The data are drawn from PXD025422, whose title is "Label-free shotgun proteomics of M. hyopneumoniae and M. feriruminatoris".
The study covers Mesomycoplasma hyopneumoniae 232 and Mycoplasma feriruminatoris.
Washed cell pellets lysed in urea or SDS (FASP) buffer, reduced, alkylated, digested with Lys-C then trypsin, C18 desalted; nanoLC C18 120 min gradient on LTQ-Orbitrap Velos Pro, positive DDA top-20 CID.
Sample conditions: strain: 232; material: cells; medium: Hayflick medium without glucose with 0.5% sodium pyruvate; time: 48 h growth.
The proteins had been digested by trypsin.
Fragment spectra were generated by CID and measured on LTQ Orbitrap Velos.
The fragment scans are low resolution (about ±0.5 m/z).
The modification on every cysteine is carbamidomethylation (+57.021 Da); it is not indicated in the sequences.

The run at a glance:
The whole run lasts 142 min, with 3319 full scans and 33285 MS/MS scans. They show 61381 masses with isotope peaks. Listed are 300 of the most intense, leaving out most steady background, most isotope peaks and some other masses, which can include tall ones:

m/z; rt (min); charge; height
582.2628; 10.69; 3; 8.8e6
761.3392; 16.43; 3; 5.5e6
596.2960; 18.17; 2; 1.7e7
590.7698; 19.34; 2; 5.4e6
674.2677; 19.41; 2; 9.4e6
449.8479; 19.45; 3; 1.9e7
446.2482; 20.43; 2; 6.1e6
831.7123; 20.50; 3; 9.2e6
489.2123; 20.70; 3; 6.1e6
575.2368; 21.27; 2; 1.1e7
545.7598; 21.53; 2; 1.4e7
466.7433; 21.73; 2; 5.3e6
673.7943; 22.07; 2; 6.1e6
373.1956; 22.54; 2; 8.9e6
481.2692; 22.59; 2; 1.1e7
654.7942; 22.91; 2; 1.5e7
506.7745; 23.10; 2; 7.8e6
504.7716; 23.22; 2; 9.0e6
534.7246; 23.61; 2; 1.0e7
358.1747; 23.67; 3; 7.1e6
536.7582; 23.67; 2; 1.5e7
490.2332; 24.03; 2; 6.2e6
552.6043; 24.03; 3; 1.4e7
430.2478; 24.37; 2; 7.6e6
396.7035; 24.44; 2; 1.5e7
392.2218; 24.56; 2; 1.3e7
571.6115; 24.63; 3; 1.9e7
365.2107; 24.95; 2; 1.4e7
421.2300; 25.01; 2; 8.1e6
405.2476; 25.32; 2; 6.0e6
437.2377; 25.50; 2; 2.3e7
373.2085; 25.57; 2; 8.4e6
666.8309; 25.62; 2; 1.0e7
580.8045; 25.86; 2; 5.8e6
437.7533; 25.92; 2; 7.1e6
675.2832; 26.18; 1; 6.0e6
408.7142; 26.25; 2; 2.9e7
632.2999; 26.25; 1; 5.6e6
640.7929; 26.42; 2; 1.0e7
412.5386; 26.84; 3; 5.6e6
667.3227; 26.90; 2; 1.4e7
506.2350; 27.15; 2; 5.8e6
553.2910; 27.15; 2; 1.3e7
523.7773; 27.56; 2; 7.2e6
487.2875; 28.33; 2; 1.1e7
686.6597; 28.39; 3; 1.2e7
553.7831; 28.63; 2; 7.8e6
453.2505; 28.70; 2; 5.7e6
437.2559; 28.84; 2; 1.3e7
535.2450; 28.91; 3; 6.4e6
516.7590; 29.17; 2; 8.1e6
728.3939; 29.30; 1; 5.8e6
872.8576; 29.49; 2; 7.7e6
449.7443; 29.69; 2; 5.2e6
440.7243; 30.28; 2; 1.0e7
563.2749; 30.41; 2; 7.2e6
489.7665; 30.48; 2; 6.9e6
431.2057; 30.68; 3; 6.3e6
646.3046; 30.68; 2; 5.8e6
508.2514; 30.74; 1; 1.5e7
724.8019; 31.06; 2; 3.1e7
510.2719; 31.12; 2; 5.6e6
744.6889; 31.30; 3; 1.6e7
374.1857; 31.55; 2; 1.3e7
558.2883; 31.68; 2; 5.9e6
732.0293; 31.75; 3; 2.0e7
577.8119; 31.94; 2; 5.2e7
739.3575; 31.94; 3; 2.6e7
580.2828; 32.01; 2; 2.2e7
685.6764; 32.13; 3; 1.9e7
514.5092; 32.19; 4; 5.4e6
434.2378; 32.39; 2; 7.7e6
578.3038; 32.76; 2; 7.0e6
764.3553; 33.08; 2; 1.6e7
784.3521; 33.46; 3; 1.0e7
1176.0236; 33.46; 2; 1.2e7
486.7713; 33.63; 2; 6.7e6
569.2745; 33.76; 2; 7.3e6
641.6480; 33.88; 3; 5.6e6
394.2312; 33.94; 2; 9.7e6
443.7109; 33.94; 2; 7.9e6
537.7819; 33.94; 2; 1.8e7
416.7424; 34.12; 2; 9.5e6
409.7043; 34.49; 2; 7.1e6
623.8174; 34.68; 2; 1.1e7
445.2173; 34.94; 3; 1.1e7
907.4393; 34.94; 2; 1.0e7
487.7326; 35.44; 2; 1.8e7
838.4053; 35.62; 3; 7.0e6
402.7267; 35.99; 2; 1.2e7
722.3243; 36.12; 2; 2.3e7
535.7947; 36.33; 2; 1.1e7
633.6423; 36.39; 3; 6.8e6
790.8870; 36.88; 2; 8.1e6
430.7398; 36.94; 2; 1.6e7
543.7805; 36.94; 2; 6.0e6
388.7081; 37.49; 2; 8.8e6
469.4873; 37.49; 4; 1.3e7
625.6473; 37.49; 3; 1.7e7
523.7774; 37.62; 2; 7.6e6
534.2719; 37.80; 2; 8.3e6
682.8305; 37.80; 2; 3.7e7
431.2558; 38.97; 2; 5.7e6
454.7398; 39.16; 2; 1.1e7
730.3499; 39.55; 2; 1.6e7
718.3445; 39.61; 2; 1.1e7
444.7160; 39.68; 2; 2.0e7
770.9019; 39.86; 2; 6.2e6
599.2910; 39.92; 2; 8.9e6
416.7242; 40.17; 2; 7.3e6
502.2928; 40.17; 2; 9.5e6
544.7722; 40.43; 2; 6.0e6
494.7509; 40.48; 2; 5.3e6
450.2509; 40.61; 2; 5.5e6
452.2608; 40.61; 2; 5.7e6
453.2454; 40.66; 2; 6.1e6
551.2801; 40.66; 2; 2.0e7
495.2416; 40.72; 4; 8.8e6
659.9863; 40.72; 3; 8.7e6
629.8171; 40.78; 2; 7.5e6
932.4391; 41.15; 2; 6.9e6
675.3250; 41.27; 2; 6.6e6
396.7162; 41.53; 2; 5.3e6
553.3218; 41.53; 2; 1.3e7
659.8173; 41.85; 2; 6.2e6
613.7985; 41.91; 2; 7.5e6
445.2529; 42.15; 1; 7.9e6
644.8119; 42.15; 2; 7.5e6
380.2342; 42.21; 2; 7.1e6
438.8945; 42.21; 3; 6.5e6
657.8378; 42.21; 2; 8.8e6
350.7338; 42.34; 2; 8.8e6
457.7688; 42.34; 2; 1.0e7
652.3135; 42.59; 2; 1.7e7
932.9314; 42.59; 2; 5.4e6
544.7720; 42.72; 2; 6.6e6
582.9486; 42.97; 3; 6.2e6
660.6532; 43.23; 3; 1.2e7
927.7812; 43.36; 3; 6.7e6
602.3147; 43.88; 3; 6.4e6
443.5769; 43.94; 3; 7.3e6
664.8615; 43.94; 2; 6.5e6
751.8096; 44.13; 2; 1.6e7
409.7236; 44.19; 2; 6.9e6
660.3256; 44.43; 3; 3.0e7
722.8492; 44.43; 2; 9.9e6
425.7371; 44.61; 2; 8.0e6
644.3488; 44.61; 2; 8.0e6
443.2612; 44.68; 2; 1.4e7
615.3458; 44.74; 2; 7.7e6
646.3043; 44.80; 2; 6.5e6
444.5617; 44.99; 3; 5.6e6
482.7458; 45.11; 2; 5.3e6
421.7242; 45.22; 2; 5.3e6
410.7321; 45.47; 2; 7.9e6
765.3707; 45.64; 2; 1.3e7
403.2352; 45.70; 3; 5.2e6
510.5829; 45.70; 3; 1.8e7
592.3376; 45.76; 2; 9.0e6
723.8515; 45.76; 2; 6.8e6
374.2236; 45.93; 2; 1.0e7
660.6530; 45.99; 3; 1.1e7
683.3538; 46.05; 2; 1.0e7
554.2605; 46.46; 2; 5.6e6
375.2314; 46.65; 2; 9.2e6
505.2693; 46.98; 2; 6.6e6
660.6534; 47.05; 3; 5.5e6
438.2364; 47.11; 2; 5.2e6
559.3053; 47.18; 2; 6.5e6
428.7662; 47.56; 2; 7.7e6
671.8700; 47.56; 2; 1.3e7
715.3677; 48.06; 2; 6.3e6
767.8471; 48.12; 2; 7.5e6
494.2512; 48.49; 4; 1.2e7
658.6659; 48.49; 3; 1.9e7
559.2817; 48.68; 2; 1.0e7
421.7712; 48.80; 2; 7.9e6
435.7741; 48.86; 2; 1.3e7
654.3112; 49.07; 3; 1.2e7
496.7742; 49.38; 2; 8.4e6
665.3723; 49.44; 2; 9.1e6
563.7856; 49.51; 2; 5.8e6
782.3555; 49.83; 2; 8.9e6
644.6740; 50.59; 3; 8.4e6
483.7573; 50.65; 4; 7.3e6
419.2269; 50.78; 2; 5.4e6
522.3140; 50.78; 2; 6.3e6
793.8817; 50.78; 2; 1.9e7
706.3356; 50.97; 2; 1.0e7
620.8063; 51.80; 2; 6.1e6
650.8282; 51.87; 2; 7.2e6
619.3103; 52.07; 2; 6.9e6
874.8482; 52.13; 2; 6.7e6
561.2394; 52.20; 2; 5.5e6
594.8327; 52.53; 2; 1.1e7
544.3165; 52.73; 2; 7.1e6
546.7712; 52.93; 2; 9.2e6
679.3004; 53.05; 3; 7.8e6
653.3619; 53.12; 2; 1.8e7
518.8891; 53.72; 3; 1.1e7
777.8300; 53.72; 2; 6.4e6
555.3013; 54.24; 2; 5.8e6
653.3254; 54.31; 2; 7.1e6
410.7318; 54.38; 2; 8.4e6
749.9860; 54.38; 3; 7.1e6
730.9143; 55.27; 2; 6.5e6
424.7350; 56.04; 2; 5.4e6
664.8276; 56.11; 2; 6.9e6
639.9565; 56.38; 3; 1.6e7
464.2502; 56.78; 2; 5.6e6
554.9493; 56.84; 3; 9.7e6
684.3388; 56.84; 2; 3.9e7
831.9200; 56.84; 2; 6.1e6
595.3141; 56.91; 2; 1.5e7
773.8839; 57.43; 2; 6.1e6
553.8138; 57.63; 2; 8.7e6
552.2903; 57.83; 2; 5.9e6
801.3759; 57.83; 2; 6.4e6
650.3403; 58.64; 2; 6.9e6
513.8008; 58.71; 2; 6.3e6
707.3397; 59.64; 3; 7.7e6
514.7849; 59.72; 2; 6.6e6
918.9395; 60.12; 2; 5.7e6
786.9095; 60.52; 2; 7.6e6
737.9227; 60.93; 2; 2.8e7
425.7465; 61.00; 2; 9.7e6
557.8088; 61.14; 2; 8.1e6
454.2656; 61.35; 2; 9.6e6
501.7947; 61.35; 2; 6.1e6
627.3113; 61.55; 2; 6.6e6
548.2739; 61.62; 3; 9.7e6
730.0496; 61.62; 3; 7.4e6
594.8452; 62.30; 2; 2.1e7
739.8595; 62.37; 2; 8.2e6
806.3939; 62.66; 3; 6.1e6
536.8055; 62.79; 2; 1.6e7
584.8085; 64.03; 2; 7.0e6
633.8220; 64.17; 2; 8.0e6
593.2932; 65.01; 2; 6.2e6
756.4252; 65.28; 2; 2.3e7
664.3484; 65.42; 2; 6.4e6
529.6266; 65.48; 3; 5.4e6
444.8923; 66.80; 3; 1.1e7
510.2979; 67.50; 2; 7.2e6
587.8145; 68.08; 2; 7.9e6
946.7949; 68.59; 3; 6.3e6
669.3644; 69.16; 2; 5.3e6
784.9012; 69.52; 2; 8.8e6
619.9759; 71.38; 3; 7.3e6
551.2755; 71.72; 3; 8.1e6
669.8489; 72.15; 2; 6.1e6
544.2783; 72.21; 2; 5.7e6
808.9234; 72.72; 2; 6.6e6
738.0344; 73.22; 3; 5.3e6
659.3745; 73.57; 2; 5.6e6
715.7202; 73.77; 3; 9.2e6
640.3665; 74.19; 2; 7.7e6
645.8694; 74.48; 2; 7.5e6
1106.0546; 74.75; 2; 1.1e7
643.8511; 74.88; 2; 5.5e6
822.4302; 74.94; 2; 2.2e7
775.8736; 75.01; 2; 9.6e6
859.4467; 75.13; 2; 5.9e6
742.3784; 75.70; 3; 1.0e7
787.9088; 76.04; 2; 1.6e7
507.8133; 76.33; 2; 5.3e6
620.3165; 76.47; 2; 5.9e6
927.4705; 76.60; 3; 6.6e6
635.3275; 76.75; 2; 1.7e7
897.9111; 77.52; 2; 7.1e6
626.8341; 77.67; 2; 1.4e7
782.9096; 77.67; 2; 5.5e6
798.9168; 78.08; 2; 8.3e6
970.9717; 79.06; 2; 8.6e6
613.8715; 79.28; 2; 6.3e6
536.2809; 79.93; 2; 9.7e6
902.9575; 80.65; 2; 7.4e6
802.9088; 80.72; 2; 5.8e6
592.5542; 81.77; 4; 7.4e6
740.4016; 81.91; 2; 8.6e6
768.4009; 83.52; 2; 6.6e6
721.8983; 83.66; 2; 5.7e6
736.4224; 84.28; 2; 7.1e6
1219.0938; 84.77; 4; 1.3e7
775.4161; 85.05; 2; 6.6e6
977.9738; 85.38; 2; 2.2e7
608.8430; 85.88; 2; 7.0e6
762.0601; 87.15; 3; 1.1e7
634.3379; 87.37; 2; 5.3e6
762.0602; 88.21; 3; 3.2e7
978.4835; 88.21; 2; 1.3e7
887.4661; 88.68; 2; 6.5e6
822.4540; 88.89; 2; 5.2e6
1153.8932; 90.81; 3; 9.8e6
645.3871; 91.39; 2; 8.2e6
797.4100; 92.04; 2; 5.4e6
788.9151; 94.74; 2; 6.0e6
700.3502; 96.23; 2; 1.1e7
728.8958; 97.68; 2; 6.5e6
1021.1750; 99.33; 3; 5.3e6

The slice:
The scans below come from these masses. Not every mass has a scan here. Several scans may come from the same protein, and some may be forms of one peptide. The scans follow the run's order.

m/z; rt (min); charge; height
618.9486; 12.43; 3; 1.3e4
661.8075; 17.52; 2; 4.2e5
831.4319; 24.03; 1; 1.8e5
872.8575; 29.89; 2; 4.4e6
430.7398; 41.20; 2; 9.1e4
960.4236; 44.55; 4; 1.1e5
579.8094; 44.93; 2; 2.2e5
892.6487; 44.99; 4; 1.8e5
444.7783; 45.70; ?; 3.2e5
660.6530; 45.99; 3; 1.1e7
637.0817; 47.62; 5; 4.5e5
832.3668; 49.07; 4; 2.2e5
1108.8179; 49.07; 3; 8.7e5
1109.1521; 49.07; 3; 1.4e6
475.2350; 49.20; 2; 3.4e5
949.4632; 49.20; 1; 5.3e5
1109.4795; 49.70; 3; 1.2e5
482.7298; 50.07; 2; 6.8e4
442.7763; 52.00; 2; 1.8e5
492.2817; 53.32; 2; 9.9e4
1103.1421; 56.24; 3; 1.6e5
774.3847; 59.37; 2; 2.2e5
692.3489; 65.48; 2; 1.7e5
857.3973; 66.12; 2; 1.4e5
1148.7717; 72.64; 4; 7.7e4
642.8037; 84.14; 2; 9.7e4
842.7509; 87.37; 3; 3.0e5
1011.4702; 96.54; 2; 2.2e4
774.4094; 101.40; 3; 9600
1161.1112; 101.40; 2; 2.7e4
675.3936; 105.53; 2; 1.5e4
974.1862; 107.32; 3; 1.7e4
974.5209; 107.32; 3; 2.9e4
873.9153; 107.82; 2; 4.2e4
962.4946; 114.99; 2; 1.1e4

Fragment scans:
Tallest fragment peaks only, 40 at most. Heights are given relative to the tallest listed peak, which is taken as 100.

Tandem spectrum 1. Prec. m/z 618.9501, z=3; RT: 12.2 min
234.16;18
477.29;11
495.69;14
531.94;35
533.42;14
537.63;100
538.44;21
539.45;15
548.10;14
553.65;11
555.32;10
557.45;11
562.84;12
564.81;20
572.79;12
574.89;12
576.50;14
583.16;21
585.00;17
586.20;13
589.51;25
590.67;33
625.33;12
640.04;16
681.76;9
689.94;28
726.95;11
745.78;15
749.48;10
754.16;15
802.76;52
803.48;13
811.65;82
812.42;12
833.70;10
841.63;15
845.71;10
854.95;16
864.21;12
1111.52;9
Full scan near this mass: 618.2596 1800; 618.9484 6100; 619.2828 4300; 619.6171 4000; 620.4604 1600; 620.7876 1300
Marked peaks:
234.16  y2
477.29  y4
564.81  b9^2
625.33  b5-NH3
689.94  b11^2
749.48  y12^2
754.16  b12^2
802.76  b13-H2O^2 or b13-NH3^2
811.65  b13^2
Rank 1: ENNRQN(+0.98)QENIHQN(+0.98)SK (less likely) / ENNRQ(+0.98)NQENIHQN(+0.98)SK (less likely) / ENNRQNQ(+0.98)ENIHQN(+0.98)SK (less likely) / ENNRQNQEN(+0.98)IHQN(+0.98)SK (less likely)
The doubt is over which residue is modified.

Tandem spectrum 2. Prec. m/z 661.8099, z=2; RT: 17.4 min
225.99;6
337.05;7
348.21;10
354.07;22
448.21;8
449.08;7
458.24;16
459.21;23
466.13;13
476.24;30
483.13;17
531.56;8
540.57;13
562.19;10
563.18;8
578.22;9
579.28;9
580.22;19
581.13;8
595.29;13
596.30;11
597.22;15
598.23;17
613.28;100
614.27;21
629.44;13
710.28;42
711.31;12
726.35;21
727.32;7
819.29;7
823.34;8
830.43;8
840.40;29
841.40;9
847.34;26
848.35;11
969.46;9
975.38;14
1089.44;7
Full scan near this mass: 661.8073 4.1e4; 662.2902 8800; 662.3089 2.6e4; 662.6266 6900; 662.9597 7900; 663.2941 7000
Marked peaks:
225.99  b2
337.05  b3-NH3
348.21  y3
354.07  b3
458.24  y4-H2O
459.21  y4-NH3
466.13  b4-NH3
476.24  y4
483.13  b4
579.28  b5-H2O
580.22  b5-NH3
581.13  b5-NH3 iso1
595.29  y5-H2O
597.22  b5
613.28  y5
614.27  y5 iso1
710.28  b6
711.31  b6 iso1
726.35  y6
727.32  y6 iso1
819.29  a7
823.34  y7-NH3
830.43  b7-NH3
840.40  y7
841.40  y7 iso1
847.34  b7
848.35  b7 iso1
969.46  y8
975.38  b8
1089.44  b9
Rank 1: (-17.03)-QNQENIHQNSK (almost certain)

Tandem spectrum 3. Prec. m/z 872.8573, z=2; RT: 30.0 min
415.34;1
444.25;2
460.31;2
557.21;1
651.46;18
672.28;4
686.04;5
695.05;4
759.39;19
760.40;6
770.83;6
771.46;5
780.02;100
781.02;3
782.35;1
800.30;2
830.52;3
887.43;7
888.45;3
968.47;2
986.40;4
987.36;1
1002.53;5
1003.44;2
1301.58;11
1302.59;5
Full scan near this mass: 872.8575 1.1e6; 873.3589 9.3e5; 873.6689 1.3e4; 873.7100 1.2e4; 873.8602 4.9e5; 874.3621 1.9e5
Marked peaks: no assignments
Rank 1: none found

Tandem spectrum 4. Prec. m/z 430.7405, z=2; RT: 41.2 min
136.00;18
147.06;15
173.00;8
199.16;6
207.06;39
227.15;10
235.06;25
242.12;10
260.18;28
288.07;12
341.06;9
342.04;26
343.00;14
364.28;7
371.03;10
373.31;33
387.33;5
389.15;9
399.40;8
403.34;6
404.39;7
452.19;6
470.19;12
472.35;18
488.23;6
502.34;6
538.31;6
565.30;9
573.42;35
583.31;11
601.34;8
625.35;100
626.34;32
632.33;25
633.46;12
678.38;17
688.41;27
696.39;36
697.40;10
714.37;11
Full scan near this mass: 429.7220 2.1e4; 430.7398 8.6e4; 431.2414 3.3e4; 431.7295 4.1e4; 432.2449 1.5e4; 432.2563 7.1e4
Marked peaks:
147.06  y1
173.00  b2
242.12  y2-H2O
260.18  y2
288.07  b3
364.28  y7-H2O^2
371.03  b4-H2O
373.31  y3
389.15  b4
470.19  b5-H2O
472.35  y4
488.23  b5
573.42  y5
583.31  b6-H2O
601.34  b6
688.41  y6
696.39  b7-H2O
697.40  b7-H2O iso1
714.37  b7
Rank 1: DGDTVILK (almost certain)

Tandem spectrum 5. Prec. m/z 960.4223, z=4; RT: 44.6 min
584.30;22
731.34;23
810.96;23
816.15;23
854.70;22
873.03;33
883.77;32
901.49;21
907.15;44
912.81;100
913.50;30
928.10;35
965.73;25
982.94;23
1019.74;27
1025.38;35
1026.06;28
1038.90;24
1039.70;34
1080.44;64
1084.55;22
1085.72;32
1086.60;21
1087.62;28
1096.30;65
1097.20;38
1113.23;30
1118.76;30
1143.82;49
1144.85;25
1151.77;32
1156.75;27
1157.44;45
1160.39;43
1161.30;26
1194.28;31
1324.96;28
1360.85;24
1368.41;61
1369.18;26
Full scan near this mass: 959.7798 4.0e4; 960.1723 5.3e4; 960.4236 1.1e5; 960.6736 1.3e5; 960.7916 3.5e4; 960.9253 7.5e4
Marked peaks:
584.30  b5-NH3
731.34  b6-NH3 or y18^3
816.15  y13^2
873.03  y14^2
883.77  y22^3
912.81  y23^3
965.73  y16^2
1038.90  y17^2 or b18-H2O^2
1080.44  y27^3
1087.62  y18-H2O^2
1096.30  y18^2 or b19-H2O^2
1118.76  y28^3
1160.39  y19^2
1324.96  y22^2
1368.41  y23^2
Rank 1: QNQDDFQQVSSNQQN(+0.98)FGQNQQNQSGYHRENNR (less likely) / QNQDDFQQVSSNQQNFGQNQQNQSGYHRENNR picked at isotope +1 (less likely) / QNQDDFQQVSSNQQNFGQNQQNQSGYHRENN(+0.98)R (less likely) / QNQDDFQQVSSNQQNFGQN(+0.98)QQNQSGYHRENNR (less likely)
Deamidation and a 13C precursor both add about 1 Da.

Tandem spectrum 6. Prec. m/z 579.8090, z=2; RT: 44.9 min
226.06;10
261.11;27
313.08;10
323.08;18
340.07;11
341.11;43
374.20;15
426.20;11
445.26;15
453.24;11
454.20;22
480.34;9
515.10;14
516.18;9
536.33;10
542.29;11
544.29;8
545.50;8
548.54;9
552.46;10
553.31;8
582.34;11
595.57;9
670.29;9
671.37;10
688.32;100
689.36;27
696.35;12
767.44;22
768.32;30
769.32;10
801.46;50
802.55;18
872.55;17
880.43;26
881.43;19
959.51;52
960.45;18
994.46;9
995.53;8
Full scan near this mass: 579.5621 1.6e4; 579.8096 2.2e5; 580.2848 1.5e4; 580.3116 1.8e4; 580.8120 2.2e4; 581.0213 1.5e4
Marked peaks:
261.11  y2
340.07  b4-H2O
341.11  b4-NH3
374.20  y3
445.26  y4
453.24  b5-H2O
454.20  b5-NH3
480.34  y9^2
542.29  y5-NH3
582.34  b6-H2O
670.29  y6-H2O
671.37  y6-NH3
688.32  y6
689.36  y6 iso1
696.35  b7-H2O
767.44  b8-H2O
768.32  b8-NH3
769.32  b8-NH3 iso1
801.46  y7
802.55  y7 iso1
872.55  y8
880.43  b9-H2O
959.51  y9
960.45  y9 iso1
994.46  b10-H2O
Rank 1: QASALENAINK (almost certain)

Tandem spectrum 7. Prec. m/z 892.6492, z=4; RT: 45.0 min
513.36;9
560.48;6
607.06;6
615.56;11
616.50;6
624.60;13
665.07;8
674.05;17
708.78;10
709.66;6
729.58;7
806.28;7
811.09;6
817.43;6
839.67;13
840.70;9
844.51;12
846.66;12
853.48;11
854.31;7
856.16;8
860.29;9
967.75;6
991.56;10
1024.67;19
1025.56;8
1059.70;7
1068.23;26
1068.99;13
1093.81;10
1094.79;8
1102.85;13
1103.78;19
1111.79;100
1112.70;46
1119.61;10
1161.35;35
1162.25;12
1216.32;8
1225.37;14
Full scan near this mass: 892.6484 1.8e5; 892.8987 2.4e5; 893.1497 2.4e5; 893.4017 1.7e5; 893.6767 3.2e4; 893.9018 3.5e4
Marked peaks:
560.48  b9^2
624.60  b10^2
674.05  b11^2
817.43  y21^3
839.67  y14^2
844.51  b7 or y7-NH3
967.75  y16^2
991.56  b8
1024.67  y17^2
1111.79  y19^2
1119.61  b9
1161.35  y20^2
1216.32  y21-H2O^2
1225.37  y21^2
Rank 1: SRQNQDDFQQVSSNQQNFGQNQQNQSGYHR (highly likely)

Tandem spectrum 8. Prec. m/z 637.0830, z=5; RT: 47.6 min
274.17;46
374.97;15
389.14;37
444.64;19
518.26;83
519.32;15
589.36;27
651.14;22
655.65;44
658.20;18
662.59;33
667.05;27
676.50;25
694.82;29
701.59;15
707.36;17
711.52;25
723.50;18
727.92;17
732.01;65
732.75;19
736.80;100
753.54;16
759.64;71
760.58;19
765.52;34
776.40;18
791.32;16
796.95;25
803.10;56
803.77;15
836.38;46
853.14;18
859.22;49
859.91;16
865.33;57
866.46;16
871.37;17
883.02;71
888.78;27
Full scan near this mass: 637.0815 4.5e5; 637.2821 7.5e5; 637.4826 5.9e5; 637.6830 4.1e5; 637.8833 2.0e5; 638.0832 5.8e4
Marked peaks: no assignments
Rank 1: none found

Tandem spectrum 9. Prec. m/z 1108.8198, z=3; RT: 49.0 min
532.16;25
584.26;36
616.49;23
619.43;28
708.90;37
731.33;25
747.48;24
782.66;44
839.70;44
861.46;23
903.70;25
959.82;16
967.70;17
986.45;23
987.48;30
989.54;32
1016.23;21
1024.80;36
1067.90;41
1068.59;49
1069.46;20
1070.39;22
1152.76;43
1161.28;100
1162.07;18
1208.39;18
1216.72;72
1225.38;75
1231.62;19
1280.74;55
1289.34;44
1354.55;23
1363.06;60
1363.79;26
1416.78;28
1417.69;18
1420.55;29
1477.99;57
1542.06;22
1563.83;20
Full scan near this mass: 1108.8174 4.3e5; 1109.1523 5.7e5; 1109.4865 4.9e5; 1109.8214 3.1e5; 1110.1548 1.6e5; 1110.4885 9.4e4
Against scan 7, the neutral mass is about 243.13 Da lighter. Recurring here: scan 7's y14^2, y16^2, y17^2, y20^2 and y21^2.
Marked peaks:
584.26  b5-NH3
616.49  y10^2
619.43  y5
708.90  y12^2
731.33  b6-NH3
747.48  y6
782.66  y13^2
839.70  y14^2
861.46  y7
903.70  y15^2
967.70  y16^2
986.45  b8-H2O
987.48  b8-NH3
989.54  y8
1024.80  y17^2
1067.90  y18^2
1161.28  y20^2
1225.38  y21^2
1231.62  y10
1289.34  y22^2
1363.06  y23^2
1363.79  a12
1416.78  y12
1417.69  y12 iso1
1420.55  y24^2
1477.99  y25^2
1542.06  y26^2
1563.83  y13
Rank 1: QNQDDFQQVSSNQQNFGQNQQNQSGYHR (almost certain)

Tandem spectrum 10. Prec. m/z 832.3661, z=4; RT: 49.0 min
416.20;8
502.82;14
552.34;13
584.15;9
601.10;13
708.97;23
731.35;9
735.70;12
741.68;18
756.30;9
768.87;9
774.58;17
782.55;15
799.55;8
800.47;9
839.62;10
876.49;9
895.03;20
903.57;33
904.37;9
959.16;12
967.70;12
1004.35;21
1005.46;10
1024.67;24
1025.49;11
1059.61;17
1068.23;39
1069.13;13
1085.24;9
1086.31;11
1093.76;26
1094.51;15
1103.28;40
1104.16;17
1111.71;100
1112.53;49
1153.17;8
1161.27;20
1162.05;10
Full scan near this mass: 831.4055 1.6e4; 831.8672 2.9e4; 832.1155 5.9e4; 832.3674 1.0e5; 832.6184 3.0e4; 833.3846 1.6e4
Marked peaks:
584.15  b5-NH3
601.10  b5
708.97  y12^2
774.58  y20^3
782.55  y13^2
839.62  y14^2
903.57  y15^2
967.70  y16^2
1004.35  b8
1005.46  b8 iso1
1024.67  y17^2
1068.23  y18^2
1086.31  b9-NH3
1103.28  b9
1104.16  b9 iso1
1111.71  y19^2
1161.27  y20^2
Rank 1: QNQDDFQQVSSNQQNFGQNQQNQSGYHR picked at isotope +2 (more likely than not) / QNQDDFQQVSSN(+0.98)QQNFGQNQQNQSGYHR picked at isotope +1 (less likely) / QNQDDFQQVSSNQQN(+0.98)FGQNQQNQSGYHR picked at isotope +1 (less likely)
Deamidation and a 13C precursor both add about 1 Da.

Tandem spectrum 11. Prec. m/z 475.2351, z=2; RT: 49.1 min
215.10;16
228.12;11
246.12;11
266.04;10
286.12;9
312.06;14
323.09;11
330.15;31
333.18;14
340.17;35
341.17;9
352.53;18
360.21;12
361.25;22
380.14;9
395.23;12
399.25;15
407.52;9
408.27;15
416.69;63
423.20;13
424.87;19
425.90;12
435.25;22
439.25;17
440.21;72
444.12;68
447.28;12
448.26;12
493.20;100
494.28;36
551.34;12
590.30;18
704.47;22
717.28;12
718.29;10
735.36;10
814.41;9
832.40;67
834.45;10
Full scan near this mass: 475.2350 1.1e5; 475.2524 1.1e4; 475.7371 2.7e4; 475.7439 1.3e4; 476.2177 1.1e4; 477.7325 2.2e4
Marked peaks:
215.10  b2
228.12  y2-H2O
246.12  y2
330.15  b3
360.21  y3
440.21  y4-NH3
493.20  b4
494.28  b4 iso1
590.30  b5
704.47  b6
735.36  y6
814.41  b7-H2O
832.40  b7
Rank 1: ITDYPNQV (highly likely)

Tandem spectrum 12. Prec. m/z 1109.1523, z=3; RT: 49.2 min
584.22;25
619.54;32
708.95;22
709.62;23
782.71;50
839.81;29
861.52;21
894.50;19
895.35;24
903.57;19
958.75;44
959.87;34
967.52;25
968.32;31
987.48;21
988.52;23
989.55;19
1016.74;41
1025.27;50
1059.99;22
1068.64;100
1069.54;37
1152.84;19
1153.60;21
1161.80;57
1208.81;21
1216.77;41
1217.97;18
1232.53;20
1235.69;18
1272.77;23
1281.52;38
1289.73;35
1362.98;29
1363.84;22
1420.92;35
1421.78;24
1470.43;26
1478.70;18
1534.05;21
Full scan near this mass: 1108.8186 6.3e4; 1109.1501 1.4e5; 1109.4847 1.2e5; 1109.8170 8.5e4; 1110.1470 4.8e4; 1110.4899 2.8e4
Marked peaks:
584.22  b5-NH3
619.54  y5
709.62  y12^2
839.81  y14^2
861.52  y7
968.32  y16^2
987.48  b8-NH3
1025.27  y17^2
1068.64  y18^2
1161.80  y20^2
1232.53  y10
1289.73  y22^2
1362.98  y23^2
1420.92  y24^2
Rank 1: QNQDDFQQVSSNQQNFGQN(+0.98)QQNQSGYHR (less likely) / QNQDDFQQVSSNQQN(+0.98)FGQNQQNQSGYHR (less likely) / QNQDDFQQVSSN(+0.98)QQNFGQNQQNQSGYHR (less likely) / QNQDDFQQVSSNQQNFGQNQ(+0.98)QNQSGYHR (less likely)
The doubt is over which residue is modified.

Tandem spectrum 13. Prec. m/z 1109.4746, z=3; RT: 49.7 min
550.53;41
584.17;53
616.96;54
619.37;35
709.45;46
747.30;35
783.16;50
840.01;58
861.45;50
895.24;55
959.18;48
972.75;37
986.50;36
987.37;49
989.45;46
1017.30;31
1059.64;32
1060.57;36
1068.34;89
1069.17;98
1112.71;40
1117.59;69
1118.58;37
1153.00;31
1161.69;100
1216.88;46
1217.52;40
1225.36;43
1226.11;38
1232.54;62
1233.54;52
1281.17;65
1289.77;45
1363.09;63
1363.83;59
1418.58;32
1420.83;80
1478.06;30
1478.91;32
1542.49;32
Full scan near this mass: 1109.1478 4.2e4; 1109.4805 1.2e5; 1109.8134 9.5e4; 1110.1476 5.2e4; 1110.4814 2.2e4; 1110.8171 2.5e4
Marked peaks:
616.96  y10^2
619.37  y5
747.30  y6
861.45  y7
986.50  y25^3 or b8-H2O
989.45  y8
1069.17  y18^2
1112.71  y19^2
1117.59  y9
1118.58  y9 iso1
1226.11  y21^2
1232.54  y10
1363.83  y23^2
1478.91  y25^2
1542.49  y26^2
Rank 1: QNQDDFQQVSSNQQN(+0.98)FGQN(+0.98)QQNQSGYHR (less likely) / QNQDDFQQVSSNQQNFGQ(+0.98)N(+0.98)QQNQSGYHR (less likely) / QNQDDFQQVSSN(+0.98)QQNFGQN(+0.98)QQNQSGYHR (less likely) / Q(+0.98)NQDDFQQVSSNQQNFGQN(+0.98)QQNQSGYHR (less likely)
The doubt is over which residue is modified.

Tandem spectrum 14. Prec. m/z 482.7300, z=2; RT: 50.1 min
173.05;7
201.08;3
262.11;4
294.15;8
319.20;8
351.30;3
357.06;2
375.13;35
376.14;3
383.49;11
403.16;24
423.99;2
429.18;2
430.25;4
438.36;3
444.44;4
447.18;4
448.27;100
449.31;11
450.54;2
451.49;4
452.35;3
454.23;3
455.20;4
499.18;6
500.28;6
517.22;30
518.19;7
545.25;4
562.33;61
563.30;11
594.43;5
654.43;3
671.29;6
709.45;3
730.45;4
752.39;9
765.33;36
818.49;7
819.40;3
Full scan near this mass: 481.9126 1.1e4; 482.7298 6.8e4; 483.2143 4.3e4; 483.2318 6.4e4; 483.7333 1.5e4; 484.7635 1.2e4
Marked peaks: no assignments
Rank 1: no reliable match

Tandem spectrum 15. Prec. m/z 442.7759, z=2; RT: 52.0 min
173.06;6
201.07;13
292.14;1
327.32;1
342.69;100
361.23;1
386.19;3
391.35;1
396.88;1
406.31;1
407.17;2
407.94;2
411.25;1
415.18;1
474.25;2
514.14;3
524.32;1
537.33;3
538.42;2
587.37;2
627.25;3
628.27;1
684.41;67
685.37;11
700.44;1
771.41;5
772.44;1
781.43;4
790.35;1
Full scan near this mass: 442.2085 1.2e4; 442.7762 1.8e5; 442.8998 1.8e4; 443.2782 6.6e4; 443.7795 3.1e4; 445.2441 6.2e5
Marked peaks:
173.06  a2
201.07  b2
342.69  y6^2
361.23  y3
386.19  y7^2
411.25  b4
474.25  y4
524.32  b5
684.41  y6
685.37  y6 iso1
771.41  y7
772.44  y7 iso1
Rank 1: ISPILVDK (almost certain)

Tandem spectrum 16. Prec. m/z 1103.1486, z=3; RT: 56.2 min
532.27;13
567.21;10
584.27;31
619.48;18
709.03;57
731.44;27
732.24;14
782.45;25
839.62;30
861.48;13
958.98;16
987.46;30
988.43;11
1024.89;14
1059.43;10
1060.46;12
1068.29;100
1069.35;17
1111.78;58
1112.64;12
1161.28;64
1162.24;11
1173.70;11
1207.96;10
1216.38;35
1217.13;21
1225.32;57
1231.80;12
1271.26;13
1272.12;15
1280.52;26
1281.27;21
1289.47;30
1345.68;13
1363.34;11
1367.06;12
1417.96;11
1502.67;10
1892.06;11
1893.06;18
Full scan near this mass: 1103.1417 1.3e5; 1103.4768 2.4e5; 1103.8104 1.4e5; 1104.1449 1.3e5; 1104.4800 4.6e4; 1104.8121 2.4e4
Against scan 9, the neutral mass is about 17.01 Da lighter. Recurring here: that scan's y12^2, y13^2, y14^2, y17^2, y18^2, y20^2, y21^2 and y22^2.
Marked peaks:
532.27  y4
567.21  b5-NH3
584.27  b5
619.48  y5
709.03  y12^2
731.44  b6
732.24  b6 iso1
782.45  y13^2
839.62  y14^2
861.48  y7
987.46  b8
988.43  b8 iso1
1024.89  y17^2
1068.29  y18^2
1111.78  y19^2
1161.28  y20^2
1173.70  b10
1216.38  y21-H2O^2
1225.32  y21^2
1231.80  y10
1272.12  b22-H2O^2
1281.27  b22^2
1289.47  y22^2
1502.67  b13
Rank 1: (-17.03)-QNQDDFQQVSSNQQNFGQNQQNQSGYHR (almost certain)

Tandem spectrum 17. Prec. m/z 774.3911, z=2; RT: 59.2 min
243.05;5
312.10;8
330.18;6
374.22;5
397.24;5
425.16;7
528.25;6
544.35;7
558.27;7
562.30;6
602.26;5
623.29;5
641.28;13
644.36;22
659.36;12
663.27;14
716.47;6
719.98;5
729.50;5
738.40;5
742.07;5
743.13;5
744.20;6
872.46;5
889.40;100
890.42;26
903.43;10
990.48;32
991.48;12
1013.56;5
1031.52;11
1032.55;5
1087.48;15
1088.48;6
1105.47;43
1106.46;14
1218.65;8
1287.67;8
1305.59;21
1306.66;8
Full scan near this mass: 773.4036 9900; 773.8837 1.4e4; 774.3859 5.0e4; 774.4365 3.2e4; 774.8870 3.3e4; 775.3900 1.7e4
Marked peaks:
312.10  b3-H2O
330.18  b3
374.22  y3
425.16  b4-H2O
558.27  b5
562.30  y5
641.28  b6-H2O
644.36  y12-H2O^2
659.36  b6
663.27  y6
738.40  b7-H2O
872.46  y8-NH3
889.40  y8
890.42  y8 iso1
990.48  y9
991.48  y9 iso1
1087.48  y10-H2O
1105.47  y10
1106.46  y10 iso1
1218.65  y11
1287.67  b12
1305.59  y12
1306.66  y12 iso1
Rank 1: LESIDTPETGMINK (highly likely)

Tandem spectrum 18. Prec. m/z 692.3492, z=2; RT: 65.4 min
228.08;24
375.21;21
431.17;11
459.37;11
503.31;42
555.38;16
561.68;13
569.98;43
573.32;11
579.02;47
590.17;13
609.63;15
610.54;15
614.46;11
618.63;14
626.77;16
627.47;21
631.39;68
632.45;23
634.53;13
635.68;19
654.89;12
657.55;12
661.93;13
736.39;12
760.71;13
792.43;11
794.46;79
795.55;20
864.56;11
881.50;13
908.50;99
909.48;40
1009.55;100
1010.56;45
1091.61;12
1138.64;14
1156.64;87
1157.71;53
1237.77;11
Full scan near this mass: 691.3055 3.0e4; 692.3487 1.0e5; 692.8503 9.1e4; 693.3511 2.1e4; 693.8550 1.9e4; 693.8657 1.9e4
Marked peaks:
228.08  b2
375.21  b3
459.37  b4-NH3
503.31  y4
569.98  y9-H2O^2
573.32  b5-NH3
579.02  y9^2
631.39  y5
632.45  y5 iso1
736.39  b6-NH3
794.46  y6
795.55  y6 iso1
881.50  b7
908.50  y7
909.48  y7 iso1
1009.55  y8
1010.56  y8 iso1
1091.61  b9-NH3
1138.64  y9-H2O
1156.64  y9
1157.71  y9 iso1
1237.77  b10
Rank 1: INFTNYQNLEK (almost certain)

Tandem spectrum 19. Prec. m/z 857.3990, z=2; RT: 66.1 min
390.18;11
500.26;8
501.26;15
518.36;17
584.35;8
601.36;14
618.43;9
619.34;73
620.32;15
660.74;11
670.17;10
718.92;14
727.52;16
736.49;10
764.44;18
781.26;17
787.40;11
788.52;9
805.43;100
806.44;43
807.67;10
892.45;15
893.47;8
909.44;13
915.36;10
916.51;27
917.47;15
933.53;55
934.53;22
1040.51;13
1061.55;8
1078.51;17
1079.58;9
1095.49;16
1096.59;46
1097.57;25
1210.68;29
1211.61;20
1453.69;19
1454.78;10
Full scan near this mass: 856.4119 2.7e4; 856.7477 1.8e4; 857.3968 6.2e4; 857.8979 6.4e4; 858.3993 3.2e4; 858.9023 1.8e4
Marked peaks:
390.18  y3
500.26  y4-H2O
501.26  y4-NH3
518.36  y4
601.36  b5-NH3 or y5-H2O
618.43  b5
619.34  y5
620.32  y5 iso1
670.17  y10^2
727.52  y11^2
764.44  b6-NH3
781.26  b6
787.40  y6-H2O
805.43  y6
806.44  y6 iso1
892.45  b7-NH3
893.47  b7-NH3 iso1
909.44  b7
916.51  y7-NH3
917.47  y7-NH3 iso1
933.53  y7
934.53  y7 iso1
1078.51  b8-NH3 or y8-H2O
1095.49  b8
1096.59  y8
1097.57  y8 iso1
1210.68  y9
1211.61  y9 iso1
1453.69  y11
1454.78  y11 iso1
Rank 1: FLDQNYQWTQQDK (almost certain)

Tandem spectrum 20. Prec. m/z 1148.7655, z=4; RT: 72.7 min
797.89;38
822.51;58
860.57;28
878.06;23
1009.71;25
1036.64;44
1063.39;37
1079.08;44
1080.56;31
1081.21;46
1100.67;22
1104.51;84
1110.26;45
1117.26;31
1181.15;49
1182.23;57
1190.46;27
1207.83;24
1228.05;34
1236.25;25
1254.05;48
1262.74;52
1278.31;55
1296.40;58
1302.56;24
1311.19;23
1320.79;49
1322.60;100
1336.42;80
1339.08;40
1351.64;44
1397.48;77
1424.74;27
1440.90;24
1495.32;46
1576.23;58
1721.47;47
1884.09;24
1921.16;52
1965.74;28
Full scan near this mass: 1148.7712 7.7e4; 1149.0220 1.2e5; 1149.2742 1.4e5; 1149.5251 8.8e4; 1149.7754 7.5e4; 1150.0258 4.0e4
Marked peaks: no assignments
Rank 1: unknown

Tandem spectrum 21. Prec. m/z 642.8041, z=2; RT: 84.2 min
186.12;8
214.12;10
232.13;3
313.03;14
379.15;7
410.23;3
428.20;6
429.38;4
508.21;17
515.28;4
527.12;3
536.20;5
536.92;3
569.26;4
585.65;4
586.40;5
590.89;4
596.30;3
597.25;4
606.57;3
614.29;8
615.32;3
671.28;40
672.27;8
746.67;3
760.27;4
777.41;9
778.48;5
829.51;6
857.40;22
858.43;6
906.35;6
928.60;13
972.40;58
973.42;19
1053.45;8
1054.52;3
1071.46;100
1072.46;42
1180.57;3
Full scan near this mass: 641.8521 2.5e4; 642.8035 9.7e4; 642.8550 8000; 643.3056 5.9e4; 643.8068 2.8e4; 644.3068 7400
Marked peaks:
186.12  a2
214.12  b2
232.13  y2
313.03  b3
379.15  y3
410.23  b4-H2O
428.20  b4
508.21  y4
536.20  y8^2
596.30  b5-H2O
597.25  b5-NH3
614.29  b5
615.32  b5 iso1
671.28  y5
672.27  y5 iso1
760.27  b6-NH3
777.41  b6
778.48  b6 iso1
857.40  y6
858.43  y6 iso1
906.35  b7
972.40  y7
973.42  y7 iso1
1071.46  y8
1072.46  y8 iso1
Rank 1: NVVDWYEFGR (almost certain)

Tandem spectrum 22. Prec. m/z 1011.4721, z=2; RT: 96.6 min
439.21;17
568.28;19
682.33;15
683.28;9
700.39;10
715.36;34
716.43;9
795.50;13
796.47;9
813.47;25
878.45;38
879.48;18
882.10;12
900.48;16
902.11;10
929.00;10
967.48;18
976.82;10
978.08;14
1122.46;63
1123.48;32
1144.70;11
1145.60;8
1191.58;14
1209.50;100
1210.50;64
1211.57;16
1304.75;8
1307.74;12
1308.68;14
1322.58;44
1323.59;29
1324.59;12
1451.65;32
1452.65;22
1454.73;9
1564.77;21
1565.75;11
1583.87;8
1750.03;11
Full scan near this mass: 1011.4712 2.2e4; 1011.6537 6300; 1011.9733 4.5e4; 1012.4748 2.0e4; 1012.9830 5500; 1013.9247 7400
Marked peaks:
439.21  y3
568.28  y4
682.33  b6-H2O
700.39  b6
715.36  y5
716.43  y5 iso1
795.50  b7-H2O
813.47  b7
878.45  y6
879.48  y6 iso1
900.48  b8
1122.46  y8
1123.48  y8 iso1
1191.58  y9-H2O
1209.50  y9
1210.50  y9 iso1
1307.74  b11
1322.58  y10
1323.59  y10 iso1
1451.65  y11
1452.65  y11 iso1
1454.73  b12
1564.77  y12
Rank 1: SEQILELSDEYFETYR (almost certain)

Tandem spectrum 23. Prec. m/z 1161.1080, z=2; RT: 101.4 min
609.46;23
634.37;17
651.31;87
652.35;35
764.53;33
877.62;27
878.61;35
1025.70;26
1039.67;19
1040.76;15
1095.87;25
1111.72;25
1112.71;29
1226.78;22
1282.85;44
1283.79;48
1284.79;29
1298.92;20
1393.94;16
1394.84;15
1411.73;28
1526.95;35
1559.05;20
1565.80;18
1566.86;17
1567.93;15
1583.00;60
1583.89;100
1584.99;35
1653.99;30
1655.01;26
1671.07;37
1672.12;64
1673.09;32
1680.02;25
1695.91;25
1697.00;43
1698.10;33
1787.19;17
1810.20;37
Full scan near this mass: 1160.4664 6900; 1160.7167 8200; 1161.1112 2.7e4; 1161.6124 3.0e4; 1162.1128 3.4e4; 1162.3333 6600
Marked peaks:
609.46  b6-NH3
634.37  y5-NH3
651.31  y5
652.35  y5 iso1
764.53  y6
877.62  y7
1039.67  b10
1040.76  b10 iso1
1111.72  y9
1282.85  y11
1393.94  y12-NH3
1394.84  y12-NH3 iso1
1565.80  y14-NH3
1566.86  y14-NH3 iso1
1583.00  y14
1653.99  b16-NH3
1655.01  b16-NH3 iso1
1671.07  b16
1695.91  y15
Rank 1: TANLLILGDQGNSFLINQDFK (highly likely)

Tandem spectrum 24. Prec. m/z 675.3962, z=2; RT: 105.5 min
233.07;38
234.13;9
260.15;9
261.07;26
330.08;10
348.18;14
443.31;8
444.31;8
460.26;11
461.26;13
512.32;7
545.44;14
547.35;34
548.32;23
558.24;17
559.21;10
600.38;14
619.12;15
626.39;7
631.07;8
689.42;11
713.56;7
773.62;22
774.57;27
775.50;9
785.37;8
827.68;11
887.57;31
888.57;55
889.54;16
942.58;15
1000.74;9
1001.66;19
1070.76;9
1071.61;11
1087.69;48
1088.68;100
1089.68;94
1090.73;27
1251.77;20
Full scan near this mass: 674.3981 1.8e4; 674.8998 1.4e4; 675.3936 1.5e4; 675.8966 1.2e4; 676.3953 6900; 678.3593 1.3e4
Marked peaks:
233.07  a2
260.15  y2
261.07  b2
545.44  y9^2
600.38  y5
619.12  y10^2
713.56  y6
827.68  y7
942.58  y8
1071.61  y9-H2O
1089.68  y9
Rank 1: IFFDNLNLLIK (almost certain)

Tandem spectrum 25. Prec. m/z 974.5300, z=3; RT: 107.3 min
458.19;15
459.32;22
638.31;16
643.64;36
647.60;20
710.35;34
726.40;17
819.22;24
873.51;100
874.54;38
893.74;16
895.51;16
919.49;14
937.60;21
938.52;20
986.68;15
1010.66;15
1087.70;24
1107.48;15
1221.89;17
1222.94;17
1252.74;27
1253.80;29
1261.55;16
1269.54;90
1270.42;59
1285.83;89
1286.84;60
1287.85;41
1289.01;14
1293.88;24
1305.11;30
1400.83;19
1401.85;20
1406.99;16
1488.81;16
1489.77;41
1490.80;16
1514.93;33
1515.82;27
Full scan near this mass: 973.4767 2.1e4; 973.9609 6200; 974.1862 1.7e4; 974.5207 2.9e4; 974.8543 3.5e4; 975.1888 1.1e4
Marked peaks:
643.64  y11^2
647.60  b14^2
710.35  y6
873.51  y7
874.54  y7 iso1
893.74  y16^2
986.68  y8
1087.70  y9
1222.94  b13 or b24-NH3^2
1269.54  y23^2
1285.83  y11
1286.84  y11 iso1
1293.88  b14
1305.11  y24^2
1400.83  y12
1401.85  y12 iso1
1406.99  b15
1514.93  y13
1515.82  y13 iso1
Rank 1: AGLAAPILHSGFSAINDPTTIYSYLSIK picked at isotope +1 (more likely than not) / AGLAAPILHSGFSAIN(+0.98)DPTTIYSYLSIK (less likely)
Deamidation and a 13C precursor both add about 1 Da.

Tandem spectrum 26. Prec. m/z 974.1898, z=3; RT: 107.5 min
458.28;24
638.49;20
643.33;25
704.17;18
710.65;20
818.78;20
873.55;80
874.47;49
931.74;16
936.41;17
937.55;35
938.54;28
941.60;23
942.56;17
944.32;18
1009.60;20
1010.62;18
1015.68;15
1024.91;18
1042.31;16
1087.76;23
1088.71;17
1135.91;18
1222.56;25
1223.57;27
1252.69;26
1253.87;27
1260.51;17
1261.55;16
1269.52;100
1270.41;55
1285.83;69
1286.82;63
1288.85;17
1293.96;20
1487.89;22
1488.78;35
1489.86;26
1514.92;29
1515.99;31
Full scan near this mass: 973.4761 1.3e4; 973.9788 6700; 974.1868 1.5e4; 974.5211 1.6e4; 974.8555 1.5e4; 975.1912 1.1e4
Marked peaks:
638.49  b14-H2O^2
704.17  b15^2
710.65  y6
818.78  b17^2
873.55  y7
874.47  y7 iso1
931.74  b10
1015.68  b21-H2O^2
1024.91  b21^2
1087.76  y9
1088.71  y9 iso1
1260.51  y23-H2O^2
1269.52  y23^2
1285.83  y11
1286.82  y11 iso1
1514.92  y13
1515.99  y13 iso1
Rank 1: AGLAAPILHSGFSAINDPTTIYSYLSIK (highly likely)

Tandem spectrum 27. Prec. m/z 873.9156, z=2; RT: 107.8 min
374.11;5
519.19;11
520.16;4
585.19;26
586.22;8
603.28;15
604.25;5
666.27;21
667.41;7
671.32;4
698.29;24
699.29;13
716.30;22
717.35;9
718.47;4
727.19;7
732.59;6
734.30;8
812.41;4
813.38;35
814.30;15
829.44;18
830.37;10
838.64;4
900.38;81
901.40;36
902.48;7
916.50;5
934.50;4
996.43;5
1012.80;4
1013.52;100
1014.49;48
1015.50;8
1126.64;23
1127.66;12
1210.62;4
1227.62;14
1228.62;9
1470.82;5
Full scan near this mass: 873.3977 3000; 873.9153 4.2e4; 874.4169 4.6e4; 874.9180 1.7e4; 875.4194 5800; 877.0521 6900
Marked peaks:
374.11  b3-H2O
519.19  y4
520.16  b4
603.28  b5-H2O
666.27  y5
667.41  y5 iso1
716.30  b6-H2O
734.30  b6
813.38  y6
814.30  y6 iso1
829.44  b7-H2O
900.38  y7
901.40  y7 iso1
916.50  b8-H2O
934.50  b8
996.43  y8-NH3
1013.52  y8
1014.49  y8 iso1
1126.64  y9
1127.66  y9 iso1
1227.62  y10
1228.62  b10
1470.82  y12
Rank 1: EFDQTILSFFNEEK (almost certain)

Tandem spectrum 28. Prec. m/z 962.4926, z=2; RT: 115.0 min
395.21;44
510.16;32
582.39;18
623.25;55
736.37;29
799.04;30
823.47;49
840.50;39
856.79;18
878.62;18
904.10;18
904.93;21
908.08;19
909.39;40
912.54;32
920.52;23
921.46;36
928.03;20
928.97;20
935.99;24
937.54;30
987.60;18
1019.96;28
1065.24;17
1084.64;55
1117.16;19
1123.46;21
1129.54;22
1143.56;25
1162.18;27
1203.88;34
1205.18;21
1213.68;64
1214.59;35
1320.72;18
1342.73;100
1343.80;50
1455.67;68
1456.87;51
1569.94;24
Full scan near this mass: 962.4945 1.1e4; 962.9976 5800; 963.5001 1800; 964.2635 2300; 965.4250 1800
Marked peaks:
395.21  y3
510.16  y4
582.39  b5
623.25  y5
736.37  y6
823.47  y7
840.50  b7
920.52  y8-NH3
937.54  y8
987.60  b8
1084.64  y9
1213.68  y10
1214.59  y10 iso1
1342.73  y11
1343.80  y11 iso1
1455.67  y12
1456.87  y12 iso1
Rank 1: LNQIIEEFNSIIDYGR (almost certain)

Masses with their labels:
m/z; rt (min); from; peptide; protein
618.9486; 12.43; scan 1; ENNRQN(+0.98)QENIHQN(+0.98)SK (only a guess); rpsF, if the peptide is right
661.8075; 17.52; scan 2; (-17.03)-QNQENIHQNSK; rpsF
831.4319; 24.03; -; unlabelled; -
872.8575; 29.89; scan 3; unlabelled; -
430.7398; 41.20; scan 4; DGDTVILK; mhp379
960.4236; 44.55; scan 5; QNQDDFQQVSSNQQN(+0.98)FGQNQQNQSGYHRENNR (only a guess); rpsF, if the peptide is right
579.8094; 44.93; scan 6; QASALENAINK; mhp379
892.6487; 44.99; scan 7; SRQNQDDFQQVSSNQQNFGQNQQNQSGYHR; rpsF
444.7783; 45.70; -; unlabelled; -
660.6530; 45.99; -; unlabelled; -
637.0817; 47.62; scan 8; unlabelled; -
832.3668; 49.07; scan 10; QNQDDFQQVSSNQQNFGQNQQNQSGYHR picked at isotope +2 (uncertain); rpsF, if the peptide is right
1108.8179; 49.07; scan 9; QNQDDFQQVSSNQQNFGQNQQNQSGYHR; rpsF
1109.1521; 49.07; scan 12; QNQDDFQQVSSNQQNFGQN(+0.98)QQNQSGYHR (only a guess); rpsF, if the peptide is right
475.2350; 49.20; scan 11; ITDYPNQV; mhp122
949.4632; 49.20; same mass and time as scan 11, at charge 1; ITDYPNQV; mhp122
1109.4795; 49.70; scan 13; QNQDDFQQVSSNQQN(+0.98)FGQN(+0.98)QQNQSGYHR (only a guess); rpsF, if the peptide is right
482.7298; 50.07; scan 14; unlabelled; -
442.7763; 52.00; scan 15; ISPILVDK; mhp122
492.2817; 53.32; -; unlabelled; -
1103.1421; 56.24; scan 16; (-17.03)-QNQDDFQQVSSNQQNFGQNQQNQSGYHR; rpsF
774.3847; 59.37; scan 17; LESIDTPETGMINK; mhp379
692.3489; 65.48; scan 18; INFTNYQNLEK; Lactate dehydrogenase (A0ABD4SW89)
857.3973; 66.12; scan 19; FLDQNYQWTQQDK; mhp379
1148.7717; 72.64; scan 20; unlabelled; -
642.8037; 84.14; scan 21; NVVDWYEFGR; mhp379
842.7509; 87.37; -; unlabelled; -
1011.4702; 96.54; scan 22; SEQILELSDEYFETYR; mhp098
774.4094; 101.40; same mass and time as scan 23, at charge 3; TANLLILGDQGNSFLINQDFK; Lactate dehydrogenase (A0ABD4SW89)
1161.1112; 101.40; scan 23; TANLLILGDQGNSFLINQDFK; Lactate dehydrogenase (A0ABD4SW89)
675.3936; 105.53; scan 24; IFFDNLNLLIK; mhp098
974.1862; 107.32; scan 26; AGLAAPILHSGFSAINDPTTIYSYLSIK; mhp379
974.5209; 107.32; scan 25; AGLAAPILHSGFSAINDPTTIYSYLSIK picked at isotope +1 (uncertain); mhp379
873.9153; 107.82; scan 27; EFDQTILSFFNEEK; mhp098
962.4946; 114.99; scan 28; LNQIIEEFNSIIDYGR; Lactate dehydrogenase (A0ABD4SW89)

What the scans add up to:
- Scans 2, 7, 9 and 16: 3 peptides of Small ribosomal subunit protein bS6 (rpsF, Q600Z6, Mesomycoplasma hyopneumoniae). These scans cover residues 156-185 and 190-200 of its 241 residues. Scans 1, 5, 10, 12 and 13 may belong here too.
- Scans 4, 6, 17, 19, 21, 25 and 26: 6 peptides of Lipoprotein (mhp379, Q600S5, Mesomycoplasma hyopneumoniae). These scans cover residues 68-80, 106-113, 128-141, 211-249 and 295-304 of its 310 residues.
- Scans 11 and 15: 2 peptides of Nucleoid-associated protein mhp122 (mhp122, Q601S9, Mesomycoplasma hyopneumoniae). These scans cover residues 51-58 and 86-93 of its 93 residues.
- Scans 18, 23 and 28: 3 peptides of Lactate dehydrogenase (FEF30_02945, A0ABD4SW89, Mesomycoplasma hyopneumoniae). These scans cover residues 38-53, 58-68 and 164-184 of its 304 residues.
- Scans 22, 24 and 27: 3 peptides of Uncharacterized protein (mhp098, Q601V3, Mesomycoplasma hyopneumoniae). These scans cover residues 112-122, 148-161 and 182-197 of its 215 residues.